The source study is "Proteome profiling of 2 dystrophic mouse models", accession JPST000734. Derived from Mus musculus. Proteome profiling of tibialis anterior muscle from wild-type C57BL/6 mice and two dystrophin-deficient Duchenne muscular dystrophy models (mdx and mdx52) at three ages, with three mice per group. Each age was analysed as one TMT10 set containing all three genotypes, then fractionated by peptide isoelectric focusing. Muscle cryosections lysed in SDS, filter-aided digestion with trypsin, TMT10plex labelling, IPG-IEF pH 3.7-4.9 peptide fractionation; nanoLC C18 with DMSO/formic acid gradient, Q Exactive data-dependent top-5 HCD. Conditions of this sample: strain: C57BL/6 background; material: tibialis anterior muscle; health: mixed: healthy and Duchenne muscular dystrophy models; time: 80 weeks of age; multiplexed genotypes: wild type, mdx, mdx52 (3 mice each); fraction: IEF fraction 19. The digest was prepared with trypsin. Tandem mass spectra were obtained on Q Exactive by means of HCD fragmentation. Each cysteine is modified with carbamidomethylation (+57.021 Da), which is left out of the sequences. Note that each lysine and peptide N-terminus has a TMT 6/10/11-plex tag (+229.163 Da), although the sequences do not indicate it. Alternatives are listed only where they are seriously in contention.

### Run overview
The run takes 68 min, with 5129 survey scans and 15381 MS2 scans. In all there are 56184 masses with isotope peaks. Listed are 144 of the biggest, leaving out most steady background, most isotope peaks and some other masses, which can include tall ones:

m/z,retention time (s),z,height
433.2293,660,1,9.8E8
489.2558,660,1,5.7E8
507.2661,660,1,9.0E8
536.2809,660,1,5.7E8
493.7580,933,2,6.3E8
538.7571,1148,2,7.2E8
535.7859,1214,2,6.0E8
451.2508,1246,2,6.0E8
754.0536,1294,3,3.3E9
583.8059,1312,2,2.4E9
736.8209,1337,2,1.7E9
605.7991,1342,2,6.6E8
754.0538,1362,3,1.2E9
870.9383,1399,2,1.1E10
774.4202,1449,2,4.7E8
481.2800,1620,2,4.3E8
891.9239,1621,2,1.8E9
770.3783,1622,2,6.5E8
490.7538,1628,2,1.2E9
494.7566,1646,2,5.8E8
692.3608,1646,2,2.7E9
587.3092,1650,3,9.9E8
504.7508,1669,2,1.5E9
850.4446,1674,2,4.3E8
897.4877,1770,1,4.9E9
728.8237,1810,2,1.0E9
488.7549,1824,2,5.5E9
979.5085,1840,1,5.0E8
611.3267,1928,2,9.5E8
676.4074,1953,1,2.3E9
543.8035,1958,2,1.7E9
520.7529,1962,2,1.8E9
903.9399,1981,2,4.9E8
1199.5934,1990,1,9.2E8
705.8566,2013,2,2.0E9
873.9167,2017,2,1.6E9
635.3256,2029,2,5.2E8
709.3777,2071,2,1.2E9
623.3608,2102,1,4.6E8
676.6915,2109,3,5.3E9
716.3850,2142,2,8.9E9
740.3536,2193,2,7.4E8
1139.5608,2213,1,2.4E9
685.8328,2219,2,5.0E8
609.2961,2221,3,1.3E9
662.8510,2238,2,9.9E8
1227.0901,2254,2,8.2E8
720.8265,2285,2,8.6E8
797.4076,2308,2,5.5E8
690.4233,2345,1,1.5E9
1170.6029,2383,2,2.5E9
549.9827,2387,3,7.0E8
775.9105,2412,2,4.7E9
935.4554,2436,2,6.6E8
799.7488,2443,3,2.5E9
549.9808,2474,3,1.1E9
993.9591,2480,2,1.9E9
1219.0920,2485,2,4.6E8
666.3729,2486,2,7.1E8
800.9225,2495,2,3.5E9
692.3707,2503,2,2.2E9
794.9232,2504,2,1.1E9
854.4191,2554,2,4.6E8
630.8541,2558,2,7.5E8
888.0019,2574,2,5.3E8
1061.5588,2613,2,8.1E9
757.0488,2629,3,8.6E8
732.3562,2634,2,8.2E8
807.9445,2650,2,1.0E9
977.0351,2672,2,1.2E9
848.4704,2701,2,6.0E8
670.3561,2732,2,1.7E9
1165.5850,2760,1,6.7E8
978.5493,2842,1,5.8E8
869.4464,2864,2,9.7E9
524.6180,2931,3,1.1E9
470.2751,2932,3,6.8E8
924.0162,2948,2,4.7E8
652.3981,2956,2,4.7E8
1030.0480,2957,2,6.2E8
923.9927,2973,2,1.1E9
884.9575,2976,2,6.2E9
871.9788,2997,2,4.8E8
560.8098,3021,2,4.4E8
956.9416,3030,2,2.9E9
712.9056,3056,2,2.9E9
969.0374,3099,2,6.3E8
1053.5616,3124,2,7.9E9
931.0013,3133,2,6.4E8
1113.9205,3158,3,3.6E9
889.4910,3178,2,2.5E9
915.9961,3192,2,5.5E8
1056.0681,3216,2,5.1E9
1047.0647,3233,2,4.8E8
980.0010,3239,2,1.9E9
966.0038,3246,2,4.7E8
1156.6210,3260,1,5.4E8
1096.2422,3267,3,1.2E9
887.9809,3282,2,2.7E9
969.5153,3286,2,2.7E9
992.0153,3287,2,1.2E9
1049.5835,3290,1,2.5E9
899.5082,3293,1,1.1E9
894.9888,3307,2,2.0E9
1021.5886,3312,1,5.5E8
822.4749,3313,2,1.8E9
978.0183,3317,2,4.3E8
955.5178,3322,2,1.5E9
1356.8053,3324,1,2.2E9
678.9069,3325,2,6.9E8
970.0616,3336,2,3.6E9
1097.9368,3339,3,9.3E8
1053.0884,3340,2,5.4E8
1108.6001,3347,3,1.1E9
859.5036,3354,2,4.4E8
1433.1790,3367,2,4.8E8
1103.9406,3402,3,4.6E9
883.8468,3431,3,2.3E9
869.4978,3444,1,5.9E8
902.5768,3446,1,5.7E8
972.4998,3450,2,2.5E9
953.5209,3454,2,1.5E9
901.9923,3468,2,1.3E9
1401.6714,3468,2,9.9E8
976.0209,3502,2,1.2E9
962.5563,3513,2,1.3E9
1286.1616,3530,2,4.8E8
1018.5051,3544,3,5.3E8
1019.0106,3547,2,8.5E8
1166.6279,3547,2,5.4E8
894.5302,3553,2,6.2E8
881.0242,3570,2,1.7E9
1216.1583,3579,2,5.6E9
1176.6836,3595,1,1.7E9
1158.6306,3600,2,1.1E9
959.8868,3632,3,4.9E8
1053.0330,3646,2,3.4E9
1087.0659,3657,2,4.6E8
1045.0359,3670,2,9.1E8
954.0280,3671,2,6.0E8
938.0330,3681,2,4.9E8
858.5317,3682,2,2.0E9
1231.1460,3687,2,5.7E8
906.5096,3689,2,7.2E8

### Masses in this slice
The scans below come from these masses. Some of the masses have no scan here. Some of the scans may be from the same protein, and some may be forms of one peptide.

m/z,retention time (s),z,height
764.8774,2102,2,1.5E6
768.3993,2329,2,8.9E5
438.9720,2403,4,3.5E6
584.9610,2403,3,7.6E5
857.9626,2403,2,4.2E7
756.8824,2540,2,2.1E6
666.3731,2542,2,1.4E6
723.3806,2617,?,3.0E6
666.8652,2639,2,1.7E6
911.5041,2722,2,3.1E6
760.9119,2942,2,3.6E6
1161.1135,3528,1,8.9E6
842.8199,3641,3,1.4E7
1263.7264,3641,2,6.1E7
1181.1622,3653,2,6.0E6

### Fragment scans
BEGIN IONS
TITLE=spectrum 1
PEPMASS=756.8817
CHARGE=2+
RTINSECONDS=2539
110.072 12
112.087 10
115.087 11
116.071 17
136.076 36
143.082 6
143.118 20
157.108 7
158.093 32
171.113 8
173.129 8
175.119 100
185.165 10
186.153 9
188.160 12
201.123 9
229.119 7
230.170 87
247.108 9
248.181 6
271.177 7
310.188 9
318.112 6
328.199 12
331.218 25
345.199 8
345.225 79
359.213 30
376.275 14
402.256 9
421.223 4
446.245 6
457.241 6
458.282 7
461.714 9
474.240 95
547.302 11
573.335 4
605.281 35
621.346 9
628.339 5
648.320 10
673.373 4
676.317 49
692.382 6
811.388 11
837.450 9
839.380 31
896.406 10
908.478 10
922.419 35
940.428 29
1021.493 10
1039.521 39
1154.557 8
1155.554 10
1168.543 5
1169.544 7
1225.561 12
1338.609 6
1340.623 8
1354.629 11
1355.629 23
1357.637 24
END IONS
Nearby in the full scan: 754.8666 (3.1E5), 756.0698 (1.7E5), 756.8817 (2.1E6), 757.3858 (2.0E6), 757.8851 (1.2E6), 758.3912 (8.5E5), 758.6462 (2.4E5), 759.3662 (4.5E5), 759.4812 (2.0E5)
Call: EN[Deamidated]MAYTVEGIR
How sure: 99%
Fragment assignments: {"112.087": "imm(R-NH3)", "136.076": "imm(Y)", "143.118": "internal-GI-CO", "157.108": "y1-H2O", "158.093": "y1-NH3", "171.113": "internal-GI", "173.129": "internal-TV-CO", "175.119": "y1", "201.123": "internal-TV", "229.119": "internal-VE", "230.170": "cleaved tag", "271.177": "y2-NH3", "318.112": "internal-N[Deamidated]MA", "328.199": "y3-NH3", "331.218": "a1", "345.225": "y3", "359.213": "b1", "446.245": "a2", "457.241": "y4-NH3", "474.240": "b2", "573.335": "y5", "605.281": "b3", "648.320": "a4", "676.317": "b4", "811.388": "a5", "837.450": "y7", "839.380": "b5", "908.478": "y8", "922.419": "b6-H2O", "940.428": "b6", "1021.493": "b7-H2O", "1039.521": "y9", "1154.557": "y10", "1155.554": "y10+i", "1168.543": "b8", "1169.544": "b8+i", "1225.561": "b9"}

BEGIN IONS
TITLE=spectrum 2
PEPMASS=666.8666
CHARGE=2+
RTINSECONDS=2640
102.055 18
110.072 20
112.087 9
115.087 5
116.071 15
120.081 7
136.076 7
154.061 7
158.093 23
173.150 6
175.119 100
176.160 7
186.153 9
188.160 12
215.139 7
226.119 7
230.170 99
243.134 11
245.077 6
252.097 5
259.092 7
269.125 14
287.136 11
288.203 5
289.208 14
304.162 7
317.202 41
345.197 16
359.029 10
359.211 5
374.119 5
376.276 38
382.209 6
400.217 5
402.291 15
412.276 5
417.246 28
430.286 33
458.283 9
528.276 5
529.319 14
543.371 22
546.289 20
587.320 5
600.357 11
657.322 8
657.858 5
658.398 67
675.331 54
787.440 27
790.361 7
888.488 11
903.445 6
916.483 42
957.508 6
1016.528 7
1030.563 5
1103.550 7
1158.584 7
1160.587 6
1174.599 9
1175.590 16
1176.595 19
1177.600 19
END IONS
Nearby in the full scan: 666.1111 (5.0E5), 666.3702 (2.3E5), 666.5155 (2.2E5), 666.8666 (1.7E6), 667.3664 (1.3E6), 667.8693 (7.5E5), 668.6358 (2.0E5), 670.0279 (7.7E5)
Call: SILDEELQ[Deamidated]R
How sure: 99%
Fragment assignments: {"102.055": "imm(E)", "112.087": "imm(R-NH3)", "158.093": "y1-NH3", "175.119": "y1", "215.139": "internal-EL-CO", "230.170": "cleaved tag", "243.134": "internal-EL", "245.077": "internal-DE", "259.092": "internal-EE", "287.136": "y2-NH3", "289.208": "a1", "304.162": "y2", "317.202": "b1", "374.119": "internal-DEE", "400.217": "y3-NH3", "402.291": "a2", "412.276": "b2-H2O", "417.246": "y3", "430.286": "b2", "528.276": "y4-H2O", "543.371": "b3", "546.289": "y4", "657.322": "y5-H2O", "657.858": "parent-H2O^2", "658.398": "b4", "675.331": "y5", "787.440": "b5", "790.361": "y6", "888.488": "a6", "903.445": "y7", "916.483": "b6", "1016.528": "y8"}

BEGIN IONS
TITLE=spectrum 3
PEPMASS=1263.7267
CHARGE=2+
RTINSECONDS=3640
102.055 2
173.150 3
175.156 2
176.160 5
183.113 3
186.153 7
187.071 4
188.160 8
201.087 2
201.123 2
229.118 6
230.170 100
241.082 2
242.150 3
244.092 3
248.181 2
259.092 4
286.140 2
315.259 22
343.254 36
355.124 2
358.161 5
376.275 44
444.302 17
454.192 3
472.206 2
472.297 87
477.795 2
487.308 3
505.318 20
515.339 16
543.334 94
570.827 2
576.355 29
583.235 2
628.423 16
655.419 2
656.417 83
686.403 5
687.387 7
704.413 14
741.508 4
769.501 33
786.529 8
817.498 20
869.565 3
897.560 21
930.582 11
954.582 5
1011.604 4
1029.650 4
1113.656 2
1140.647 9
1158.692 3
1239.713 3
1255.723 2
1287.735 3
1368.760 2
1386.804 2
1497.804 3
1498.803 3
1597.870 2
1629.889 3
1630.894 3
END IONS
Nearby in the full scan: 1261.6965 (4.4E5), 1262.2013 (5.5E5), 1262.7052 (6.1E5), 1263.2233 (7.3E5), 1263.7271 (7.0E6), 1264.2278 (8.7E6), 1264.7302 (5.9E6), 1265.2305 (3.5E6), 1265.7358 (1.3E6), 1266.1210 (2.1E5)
Call: LEALLQGGEVEEVILQAEK
How sure: 99%
Fragment assignments: {"102.055": "imm(E)", "187.071": "internal-GE", "201.087": "internal-EA", "201.123": "internal-EV-CO", "229.118": "internal-EV", "230.170": "cleaved tag", "241.082": "internal-EE-H2O", "242.150": "internal-LQ", "244.092": "internal-GGE", "259.092": "internal-EE", "286.140": "internal-GEV", "315.259": "a1", "343.254": "b1", "358.161": "internal-EVE", "376.275": "y1", "444.302": "a2", "472.297": "b2", "487.308": "y2-H2O", "505.318": "y2", "515.339": "a3", "543.334": "b3", "576.355": "y3", "628.423": "a4", "656.417": "b4", "686.403": "y4-H2O", "687.387": "y4-NH3", "704.413": "y4", "741.508": "a5", "769.501": "b5", "817.498": "y5", "869.565": "a6", "897.560": "b6", "930.582": "y6", "954.582": "b7", "1011.604": "b8", "1029.650": "y7", "1140.647": "b9", "1158.692": "y8", "1239.713": "b10", "1287.735": "y9", "1368.760": "b11", "1386.804": "y10", "1497.804": "b12", "1498.803": "b12+i", "1629.889": "y13", "1630.894": "y13+i"}

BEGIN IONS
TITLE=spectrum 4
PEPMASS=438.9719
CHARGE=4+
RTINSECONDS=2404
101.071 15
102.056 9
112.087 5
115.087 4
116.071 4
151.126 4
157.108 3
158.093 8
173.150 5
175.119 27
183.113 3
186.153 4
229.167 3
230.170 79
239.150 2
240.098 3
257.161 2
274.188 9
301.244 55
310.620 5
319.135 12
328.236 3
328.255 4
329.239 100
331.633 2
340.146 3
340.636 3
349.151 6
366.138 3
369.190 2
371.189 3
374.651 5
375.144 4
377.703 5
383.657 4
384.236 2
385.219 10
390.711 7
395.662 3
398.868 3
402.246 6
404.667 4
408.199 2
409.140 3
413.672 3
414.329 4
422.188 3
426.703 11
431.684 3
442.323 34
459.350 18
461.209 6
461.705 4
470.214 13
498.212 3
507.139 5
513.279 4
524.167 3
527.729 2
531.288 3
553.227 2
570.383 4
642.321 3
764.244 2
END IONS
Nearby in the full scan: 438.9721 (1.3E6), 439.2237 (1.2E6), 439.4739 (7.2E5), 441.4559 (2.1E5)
Call: VLQEDLEQEQVR with a calcium ion in place of two protons (+37.947 Da) (unlocalised)
How sure: 90%
Fragment assignments: {"101.071": "imm(Q)", "102.056": "imm(E)", "112.087": "imm(R-NH3)", "157.108": "y1-H2O", "158.093": "y1-NH3", "175.119": "y1", "230.170": "cleaved tag", "257.161": "y2-NH3", "274.188": "y2", "301.244": "a1", "329.239": "b1", "384.236": "y3-H2O", "385.219": "y3-NH3", "402.246": "y3", "404.667": "y6-H2O^2", "409.140": "internal-LE[Cation:Ca]Q", "413.672": "y6^2", "414.329": "a2", "442.323": "b2", "461.209": "y7-H2O^2", "461.705": "y7-NH3^2", "470.214": "y7^2", "513.279": "y4-H2O", "524.167": "internal-DLE[Cation:Ca]Q", "527.729": "y8^2", "531.288": "y4", "570.383": "b3", "642.321": "y5-NH3"}

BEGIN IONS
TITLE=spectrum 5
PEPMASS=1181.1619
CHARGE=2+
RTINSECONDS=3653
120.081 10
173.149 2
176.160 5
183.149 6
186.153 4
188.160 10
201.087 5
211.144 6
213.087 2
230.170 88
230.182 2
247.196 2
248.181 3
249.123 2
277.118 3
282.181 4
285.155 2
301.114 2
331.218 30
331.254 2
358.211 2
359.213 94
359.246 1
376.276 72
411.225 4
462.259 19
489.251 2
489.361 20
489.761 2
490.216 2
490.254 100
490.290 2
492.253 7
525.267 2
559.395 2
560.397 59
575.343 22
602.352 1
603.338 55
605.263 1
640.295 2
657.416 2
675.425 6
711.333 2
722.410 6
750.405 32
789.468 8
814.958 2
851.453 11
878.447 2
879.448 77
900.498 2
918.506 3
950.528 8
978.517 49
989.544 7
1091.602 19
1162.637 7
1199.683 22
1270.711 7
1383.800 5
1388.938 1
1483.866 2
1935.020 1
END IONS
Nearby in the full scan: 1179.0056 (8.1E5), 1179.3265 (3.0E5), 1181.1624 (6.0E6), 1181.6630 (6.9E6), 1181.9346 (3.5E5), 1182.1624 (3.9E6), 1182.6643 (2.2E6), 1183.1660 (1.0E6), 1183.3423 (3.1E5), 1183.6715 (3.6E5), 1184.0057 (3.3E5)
Call: EMIFEVLAPLAENDAIK
How sure: 99%
Fragment assignments: {"120.081": "imm(F)", "183.149": "internal-PL-CO", "201.087": "internal-AE", "211.144": "internal-PL", "230.170": "cleaved tag", "249.123": "internal-FE-CO", "277.118": "internal-FE", "282.181": "internal-LAP", "301.114": "internal-NDA", "331.218": "a1", "359.213": "b1", "359.246": "y1-NH3", "376.276": "y1", "411.225": "internal-PLAE", "462.259": "a2", "489.361": "y2", "490.254": "b2", "525.267": "internal-PLAEN", "560.397": "y3", "575.343": "a3", "603.338": "b3", "640.295": "internal-PLAEND", "657.416": "y4-H2O", "675.425": "y4", "722.410": "a4", "750.405": "b4", "789.468": "y5", "851.453": "a5", "879.448": "b5", "900.498": "y6-H2O", "918.506": "y6", "950.528": "a6", "978.517": "b6", "989.544": "y7", "1091.602": "b7", "1162.637": "b8", "1199.683": "y9", "1270.711": "y10", "1383.800": "y11"}

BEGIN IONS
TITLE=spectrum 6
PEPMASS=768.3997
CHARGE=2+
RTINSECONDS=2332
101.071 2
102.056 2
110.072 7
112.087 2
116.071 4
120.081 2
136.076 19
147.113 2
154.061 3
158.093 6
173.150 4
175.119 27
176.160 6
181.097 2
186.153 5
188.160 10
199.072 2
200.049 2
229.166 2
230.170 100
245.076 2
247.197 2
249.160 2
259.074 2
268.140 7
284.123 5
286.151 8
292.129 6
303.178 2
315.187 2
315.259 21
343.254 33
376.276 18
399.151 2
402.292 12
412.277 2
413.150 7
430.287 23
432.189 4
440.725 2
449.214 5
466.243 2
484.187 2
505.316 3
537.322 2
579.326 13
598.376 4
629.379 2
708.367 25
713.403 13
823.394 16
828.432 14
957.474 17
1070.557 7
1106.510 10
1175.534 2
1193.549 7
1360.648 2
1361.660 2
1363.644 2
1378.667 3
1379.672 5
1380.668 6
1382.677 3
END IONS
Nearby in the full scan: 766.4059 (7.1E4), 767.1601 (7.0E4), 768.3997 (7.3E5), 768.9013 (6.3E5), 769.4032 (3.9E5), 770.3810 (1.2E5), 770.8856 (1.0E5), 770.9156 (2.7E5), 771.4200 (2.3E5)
Call: LSPADDELYQR
How sure: 99%
Fragment assignments: {"101.071": "imm(Q)", "102.056": "imm(E)", "112.087": "imm(R-NH3)", "136.076": "imm(Y)", "158.093": "y1-NH3", "175.119": "y1", "230.170": "cleaved tag", "245.076": "internal-DE", "284.123": "internal-PAD", "286.151": "y2-NH3", "292.129": "internal-YQ", "303.178": "y2", "315.259": "a1", "343.254": "b1", "399.151": "internal-PADD", "402.292": "a2", "412.277": "b2-H2O", "430.287": "b2", "449.214": "y3-NH3", "466.243": "y3", "579.326": "y4", "598.376": "b4", "708.367": "y5", "713.403": "b5", "823.394": "y6", "828.432": "b6", "957.474": "b7", "1070.557": "b8", "1106.510": "y9", "1175.534": "y10-H2O", "1193.549": "y10"}

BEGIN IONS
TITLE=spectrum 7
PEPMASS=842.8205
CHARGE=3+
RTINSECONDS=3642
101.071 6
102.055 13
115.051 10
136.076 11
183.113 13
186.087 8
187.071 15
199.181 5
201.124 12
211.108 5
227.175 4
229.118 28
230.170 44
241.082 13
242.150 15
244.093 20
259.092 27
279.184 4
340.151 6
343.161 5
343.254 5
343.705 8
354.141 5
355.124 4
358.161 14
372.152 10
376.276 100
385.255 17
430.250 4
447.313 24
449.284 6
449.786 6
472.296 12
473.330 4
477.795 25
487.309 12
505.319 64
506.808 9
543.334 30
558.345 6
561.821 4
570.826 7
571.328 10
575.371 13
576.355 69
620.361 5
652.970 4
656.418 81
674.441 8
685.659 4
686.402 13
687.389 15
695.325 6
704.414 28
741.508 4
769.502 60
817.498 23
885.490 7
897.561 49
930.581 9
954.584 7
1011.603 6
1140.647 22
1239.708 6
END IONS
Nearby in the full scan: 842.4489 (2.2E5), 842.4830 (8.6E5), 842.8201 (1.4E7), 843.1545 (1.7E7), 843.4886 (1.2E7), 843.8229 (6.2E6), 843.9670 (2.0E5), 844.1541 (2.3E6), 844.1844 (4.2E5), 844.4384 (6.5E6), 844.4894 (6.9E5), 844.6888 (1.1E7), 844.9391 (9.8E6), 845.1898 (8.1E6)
Same neutral mass as scan 3, in a different charge state and at about the same time. The peaks in common include scan 3's b9, b10, y1, y2, y3, y4, y5 and y6.
Call: LEALLQGGEVEEVILQAEK
How sure: 99%
Fragment assignments: {"101.071": "imm(Q)", "102.055": "imm(E)", "115.051": "internal-GG", "186.087": "internal-QG", "187.071": "internal-GE", "199.181": "internal-LL-CO", "201.124": "internal-EV-CO", "211.108": "internal-EV-H2O", "227.175": "internal-LL", "229.118": "internal-EV", "230.170": "cleaved tag", "241.082": "internal-EE-H2O", "242.150": "internal-LQ", "244.093": "internal-GGE", "259.092": "internal-EE", "340.151": "internal-EVE-H2O", "343.161": "internal-GGEV", "343.254": "b1", "343.705": "y4-H2O^2", "358.161": "internal-EVE", "372.152": "internal-QGGE", "376.276": "y1", "472.296": "b2", "487.309": "y2-H2O", "505.319": "y2", "543.334": "b3", "558.345": "y3-H2O", "576.355": "y3", "656.418": "b4", "686.402": "y4-H2O", "687.389": "y4-NH3", "704.414": "y4", "741.508": "a5", "769.502": "b5", "817.498": "y5", "897.561": "b6", "930.581": "y6", "954.584": "b7", "1011.603": "b8", "1140.647": "b9", "1239.708": "b10"}

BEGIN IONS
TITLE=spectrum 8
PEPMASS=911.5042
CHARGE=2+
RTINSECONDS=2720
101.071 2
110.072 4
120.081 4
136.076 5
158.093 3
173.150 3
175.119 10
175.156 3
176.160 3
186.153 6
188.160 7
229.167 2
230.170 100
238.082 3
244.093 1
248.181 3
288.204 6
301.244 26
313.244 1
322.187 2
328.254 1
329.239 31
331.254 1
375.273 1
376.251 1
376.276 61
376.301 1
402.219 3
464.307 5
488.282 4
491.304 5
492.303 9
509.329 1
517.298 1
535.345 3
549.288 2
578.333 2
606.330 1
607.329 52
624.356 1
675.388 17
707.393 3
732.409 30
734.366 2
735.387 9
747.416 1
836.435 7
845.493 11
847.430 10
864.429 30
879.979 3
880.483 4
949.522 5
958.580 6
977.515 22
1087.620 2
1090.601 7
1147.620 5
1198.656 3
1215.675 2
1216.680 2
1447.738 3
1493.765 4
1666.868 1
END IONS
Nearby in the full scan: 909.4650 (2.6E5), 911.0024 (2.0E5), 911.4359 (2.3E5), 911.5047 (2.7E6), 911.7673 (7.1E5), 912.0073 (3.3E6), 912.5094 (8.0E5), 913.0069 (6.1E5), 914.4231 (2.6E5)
Call: VYDQELLGPSDK
How sure: 99%
Fragment assignments: {"101.071": "imm(Q)", "136.076": "imm(Y)", "230.170": "cleaved tag", "244.093": "internal-DQ", "301.244": "a1", "329.239": "b1", "376.276": "y1", "464.307": "a2", "491.304": "y2", "492.303": "b2", "578.333": "y3", "607.329": "b3", "675.388": "y4", "707.393": "a4", "732.409": "y5", "735.387": "b4", "836.435": "a5", "845.493": "y6", "864.429": "b5", "949.522": "a6", "958.580": "y7", "977.515": "b6", "1087.620": "y8", "1090.601": "b7", "1147.620": "b8", "1198.656": "y9-NH3", "1215.675": "y9", "1216.680": "y9+i", "1493.765": "y11"}

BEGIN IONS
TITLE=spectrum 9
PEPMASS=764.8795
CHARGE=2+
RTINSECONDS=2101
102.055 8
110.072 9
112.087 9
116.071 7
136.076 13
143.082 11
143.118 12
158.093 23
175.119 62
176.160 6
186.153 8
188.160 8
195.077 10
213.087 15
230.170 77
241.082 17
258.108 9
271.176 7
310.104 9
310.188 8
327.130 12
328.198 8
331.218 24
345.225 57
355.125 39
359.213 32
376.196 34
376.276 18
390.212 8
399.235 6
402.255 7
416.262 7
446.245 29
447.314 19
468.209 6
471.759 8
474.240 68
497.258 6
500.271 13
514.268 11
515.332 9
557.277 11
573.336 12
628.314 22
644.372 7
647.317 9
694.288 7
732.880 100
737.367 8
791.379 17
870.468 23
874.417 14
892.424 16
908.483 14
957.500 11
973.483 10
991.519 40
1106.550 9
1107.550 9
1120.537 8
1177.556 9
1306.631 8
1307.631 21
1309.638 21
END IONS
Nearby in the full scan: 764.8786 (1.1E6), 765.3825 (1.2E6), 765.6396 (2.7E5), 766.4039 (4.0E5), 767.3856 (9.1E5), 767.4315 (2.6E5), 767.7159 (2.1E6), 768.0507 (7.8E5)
Relative to scan 1, the neutral mass is about 16.00 Da heavier. Recurring here: that scan's b1, b2, y1, y3, y5 and y8.
Call: EN[Deamidated]M[Oxidation]AYTVEGIR
How sure: 99%
Fragment assignments: {"102.055": "imm(E)", "112.087": "imm(R-NH3)", "136.076": "imm(Y)", "158.093": "y1-NH3", "175.119": "y1", "230.170": "cleaved tag", "271.176": "y2-NH3", "328.198": "y3-NH3", "331.218": "a1", "345.225": "y3", "359.213": "b1", "446.245": "a2", "474.240": "b2", "557.277": "b3-CH4SO", "573.336": "y5", "628.314": "b4-CH4SO", "732.880": "parent-CH4SO^2", "791.379": "b5-CH4SO", "892.424": "b6-CH4SO", "908.483": "y8", "991.519": "y9-CH4SO", "1106.550": "y10-CH4SO", "1107.550": "y10-CH4SO+i", "1120.537": "b8-CH4SO", "1177.556": "b9-CH4SO"}

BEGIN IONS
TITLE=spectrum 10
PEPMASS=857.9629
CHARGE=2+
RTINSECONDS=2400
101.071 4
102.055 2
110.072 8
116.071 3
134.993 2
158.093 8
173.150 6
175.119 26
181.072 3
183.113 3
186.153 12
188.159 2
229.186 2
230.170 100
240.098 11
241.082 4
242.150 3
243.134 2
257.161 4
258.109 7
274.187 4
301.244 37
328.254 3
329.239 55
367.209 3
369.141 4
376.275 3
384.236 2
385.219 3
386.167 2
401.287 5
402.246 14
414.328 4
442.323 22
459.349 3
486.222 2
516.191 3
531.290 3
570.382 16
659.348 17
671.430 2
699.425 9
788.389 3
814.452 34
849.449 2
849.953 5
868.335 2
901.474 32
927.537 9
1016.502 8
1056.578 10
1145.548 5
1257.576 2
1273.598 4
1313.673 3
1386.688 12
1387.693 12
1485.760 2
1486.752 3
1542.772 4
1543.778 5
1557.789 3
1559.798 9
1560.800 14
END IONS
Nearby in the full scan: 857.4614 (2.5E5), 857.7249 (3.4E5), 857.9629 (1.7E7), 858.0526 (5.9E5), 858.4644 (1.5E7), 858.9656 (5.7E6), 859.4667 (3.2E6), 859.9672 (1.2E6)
Relative to scan 4, the neutral mass is about 37.95 Da lighter. Recurring here: that scan's b1, b2, b3, y1, y2, y3 and y4.
Call: VLQEDLEQEQVR
How sure: 99%
Fragment assignments: {"101.071": "imm(Q)", "102.055": "imm(E)", "158.093": "y1-NH3", "175.119": "y1", "230.170": "cleaved tag", "240.098": "internal-QE-H2O", "242.150": "internal-LQ", "243.134": "internal-LE", "257.161": "y2-NH3", "258.109": "internal-QE", "274.187": "y2", "301.244": "a1", "329.239": "b1", "384.236": "y3-H2O", "385.219": "y3-NH3", "386.167": "internal-QEQ", "402.246": "y3", "414.328": "a2", "442.323": "b2", "486.222": "internal-LQED", "531.290": "y4", "570.382": "b3", "659.348": "y5", "671.430": "a4", "699.425": "b4", "788.389": "y6", "814.452": "b5", "849.449": "parent-NH3^2", "901.474": "y7", "927.537": "b6", "1016.502": "y8", "1056.578": "b7", "1145.548": "y9", "1273.598": "y10", "1313.673": "b9", "1386.688": "y11", "1387.693": "y11+i"}

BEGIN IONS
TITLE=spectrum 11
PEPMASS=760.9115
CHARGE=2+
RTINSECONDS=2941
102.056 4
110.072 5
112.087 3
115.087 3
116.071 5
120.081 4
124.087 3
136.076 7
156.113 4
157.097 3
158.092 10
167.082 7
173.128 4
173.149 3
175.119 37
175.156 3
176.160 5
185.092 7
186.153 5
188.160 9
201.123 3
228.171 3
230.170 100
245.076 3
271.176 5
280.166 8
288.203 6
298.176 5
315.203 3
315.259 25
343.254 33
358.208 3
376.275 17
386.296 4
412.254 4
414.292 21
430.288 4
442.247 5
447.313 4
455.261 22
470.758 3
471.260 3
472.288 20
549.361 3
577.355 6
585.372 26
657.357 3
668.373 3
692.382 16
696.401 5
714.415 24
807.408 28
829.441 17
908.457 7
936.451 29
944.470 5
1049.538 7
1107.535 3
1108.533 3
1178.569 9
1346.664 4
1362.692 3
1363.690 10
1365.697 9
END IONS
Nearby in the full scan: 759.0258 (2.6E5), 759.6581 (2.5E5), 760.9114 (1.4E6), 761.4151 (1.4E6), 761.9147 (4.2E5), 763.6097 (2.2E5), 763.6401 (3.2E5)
Call: LAYDDEIPSLR
How sure: 99%
Fragment assignments: {"102.056": "imm(E)", "112.087": "imm(R-NH3)", "136.076": "imm(Y)", "157.097": "internal-PS-CO", "158.092": "y1-NH3", "167.082": "internal-PS-H2O", "173.128": "internal-SL-CO", "175.119": "y1", "185.092": "internal-PS", "201.123": "internal-SL", "230.170": "cleaved tag", "245.076": "internal-DE", "271.176": "y2-NH3", "280.166": "internal-IPS-H2O", "288.203": "y2", "298.176": "internal-IPS", "315.259": "a1", "343.254": "b1", "358.208": "y3-NH3", "386.296": "a2", "414.292": "b2", "455.261": "y4-NH3", "472.288": "y4", "549.361": "a3", "577.355": "b3", "585.372": "y5", "692.382": "b4", "696.401": "y6-H2O", "714.415": "y6", "807.408": "b5", "829.441": "y7", "908.457": "a6", "936.451": "b6", "944.470": "y8", "1049.538": "b7", "1107.535": "y9", "1108.533": "y9+i", "1178.569": "y10"}

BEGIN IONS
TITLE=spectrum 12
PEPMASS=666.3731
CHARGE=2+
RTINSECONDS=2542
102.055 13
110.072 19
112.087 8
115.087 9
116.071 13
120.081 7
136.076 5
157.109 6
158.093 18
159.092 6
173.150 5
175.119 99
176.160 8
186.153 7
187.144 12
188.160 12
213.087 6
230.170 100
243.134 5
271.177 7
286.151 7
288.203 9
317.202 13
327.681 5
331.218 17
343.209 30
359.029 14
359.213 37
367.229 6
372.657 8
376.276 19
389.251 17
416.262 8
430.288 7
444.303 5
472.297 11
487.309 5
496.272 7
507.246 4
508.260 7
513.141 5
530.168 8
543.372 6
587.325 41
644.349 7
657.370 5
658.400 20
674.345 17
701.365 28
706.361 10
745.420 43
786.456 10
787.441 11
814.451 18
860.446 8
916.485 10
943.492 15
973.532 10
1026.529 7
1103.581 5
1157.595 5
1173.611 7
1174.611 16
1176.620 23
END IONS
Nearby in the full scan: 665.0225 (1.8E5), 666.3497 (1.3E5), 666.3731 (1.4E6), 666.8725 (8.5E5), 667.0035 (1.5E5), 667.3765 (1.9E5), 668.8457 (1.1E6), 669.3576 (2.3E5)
Compared with scan 2, this peptide measures about 0.99 Da lighter. Recurring here: that scan's b1, b2, b3, b4, b5, b6 and y1. Shifted by that mass: scan 2's y3 to 416.262, y5 to 674.345.
Call: SILDEELQR
How sure: 90%
Fragment assignments: {"102.055": "imm(E)", "112.087": "imm(R-NH3)", "157.109": "y1-H2O", "158.093": "y1-NH3", "175.119": "y1", "230.170": "cleaved tag", "286.151": "y2-NH3", "317.202": "b1", "416.262": "y3", "430.288": "b2", "543.372": "b3", "657.370": "parent-H2O^2", "658.400": "b4", "674.345": "y5", "787.441": "b5", "916.485": "b6"}
Another precursor seems to contribute: EIDGGLETLR [z=2] - y2 288.203, y3 389.251, b2 472.297, b3 587.325, b4 644.349, b5 701.365, y7 745.420, b6 814.451, y8 860.446, b7 943.492, y9 973.532

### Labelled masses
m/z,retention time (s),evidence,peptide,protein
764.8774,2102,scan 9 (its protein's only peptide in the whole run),EN[Deamidated]M[Oxidation]AYTVEGIR,Uqcrc2 (rests on one peptide)
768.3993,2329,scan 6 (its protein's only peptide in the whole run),LSPADDELYQR,Ndufaf3 (rests on one peptide)
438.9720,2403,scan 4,"VLQEDLEQEQVR plus a calcium ion in place of two protons (+37.947 Da), site not determined",Dmd
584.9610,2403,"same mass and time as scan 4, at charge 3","VLQEDLEQEQVR plus a calcium ion in place of two protons (+37.947 Da), site not determined",Dmd
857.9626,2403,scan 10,VLQEDLEQEQVR,Dmd
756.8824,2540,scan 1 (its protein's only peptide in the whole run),EN[Deamidated]MAYTVEGIR,Uqcrc2 (rests on one peptide)
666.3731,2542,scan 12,SILDEELQR,Plec
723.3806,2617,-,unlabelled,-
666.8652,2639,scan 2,SILDEELQ[Deamidated]R,Plec
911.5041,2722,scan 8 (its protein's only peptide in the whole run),VYDQELLGPSDK,Micos13 (rests on one peptide)
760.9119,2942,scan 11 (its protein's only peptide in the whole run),LAYDDEIPSLR,Dis3 (rests on one peptide)
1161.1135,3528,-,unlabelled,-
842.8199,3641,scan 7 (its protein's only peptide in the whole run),LEALLQGGEVEEVILQAEK,Ndufa5 (rests on one peptide)
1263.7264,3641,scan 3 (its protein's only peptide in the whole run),LEALLQGGEVEEVILQAEK,Ndufa5 (rests on one peptide)
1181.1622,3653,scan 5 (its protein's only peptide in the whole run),EMIFEVLAPLAENDAIK,Rap1gds1 (rests on one peptide)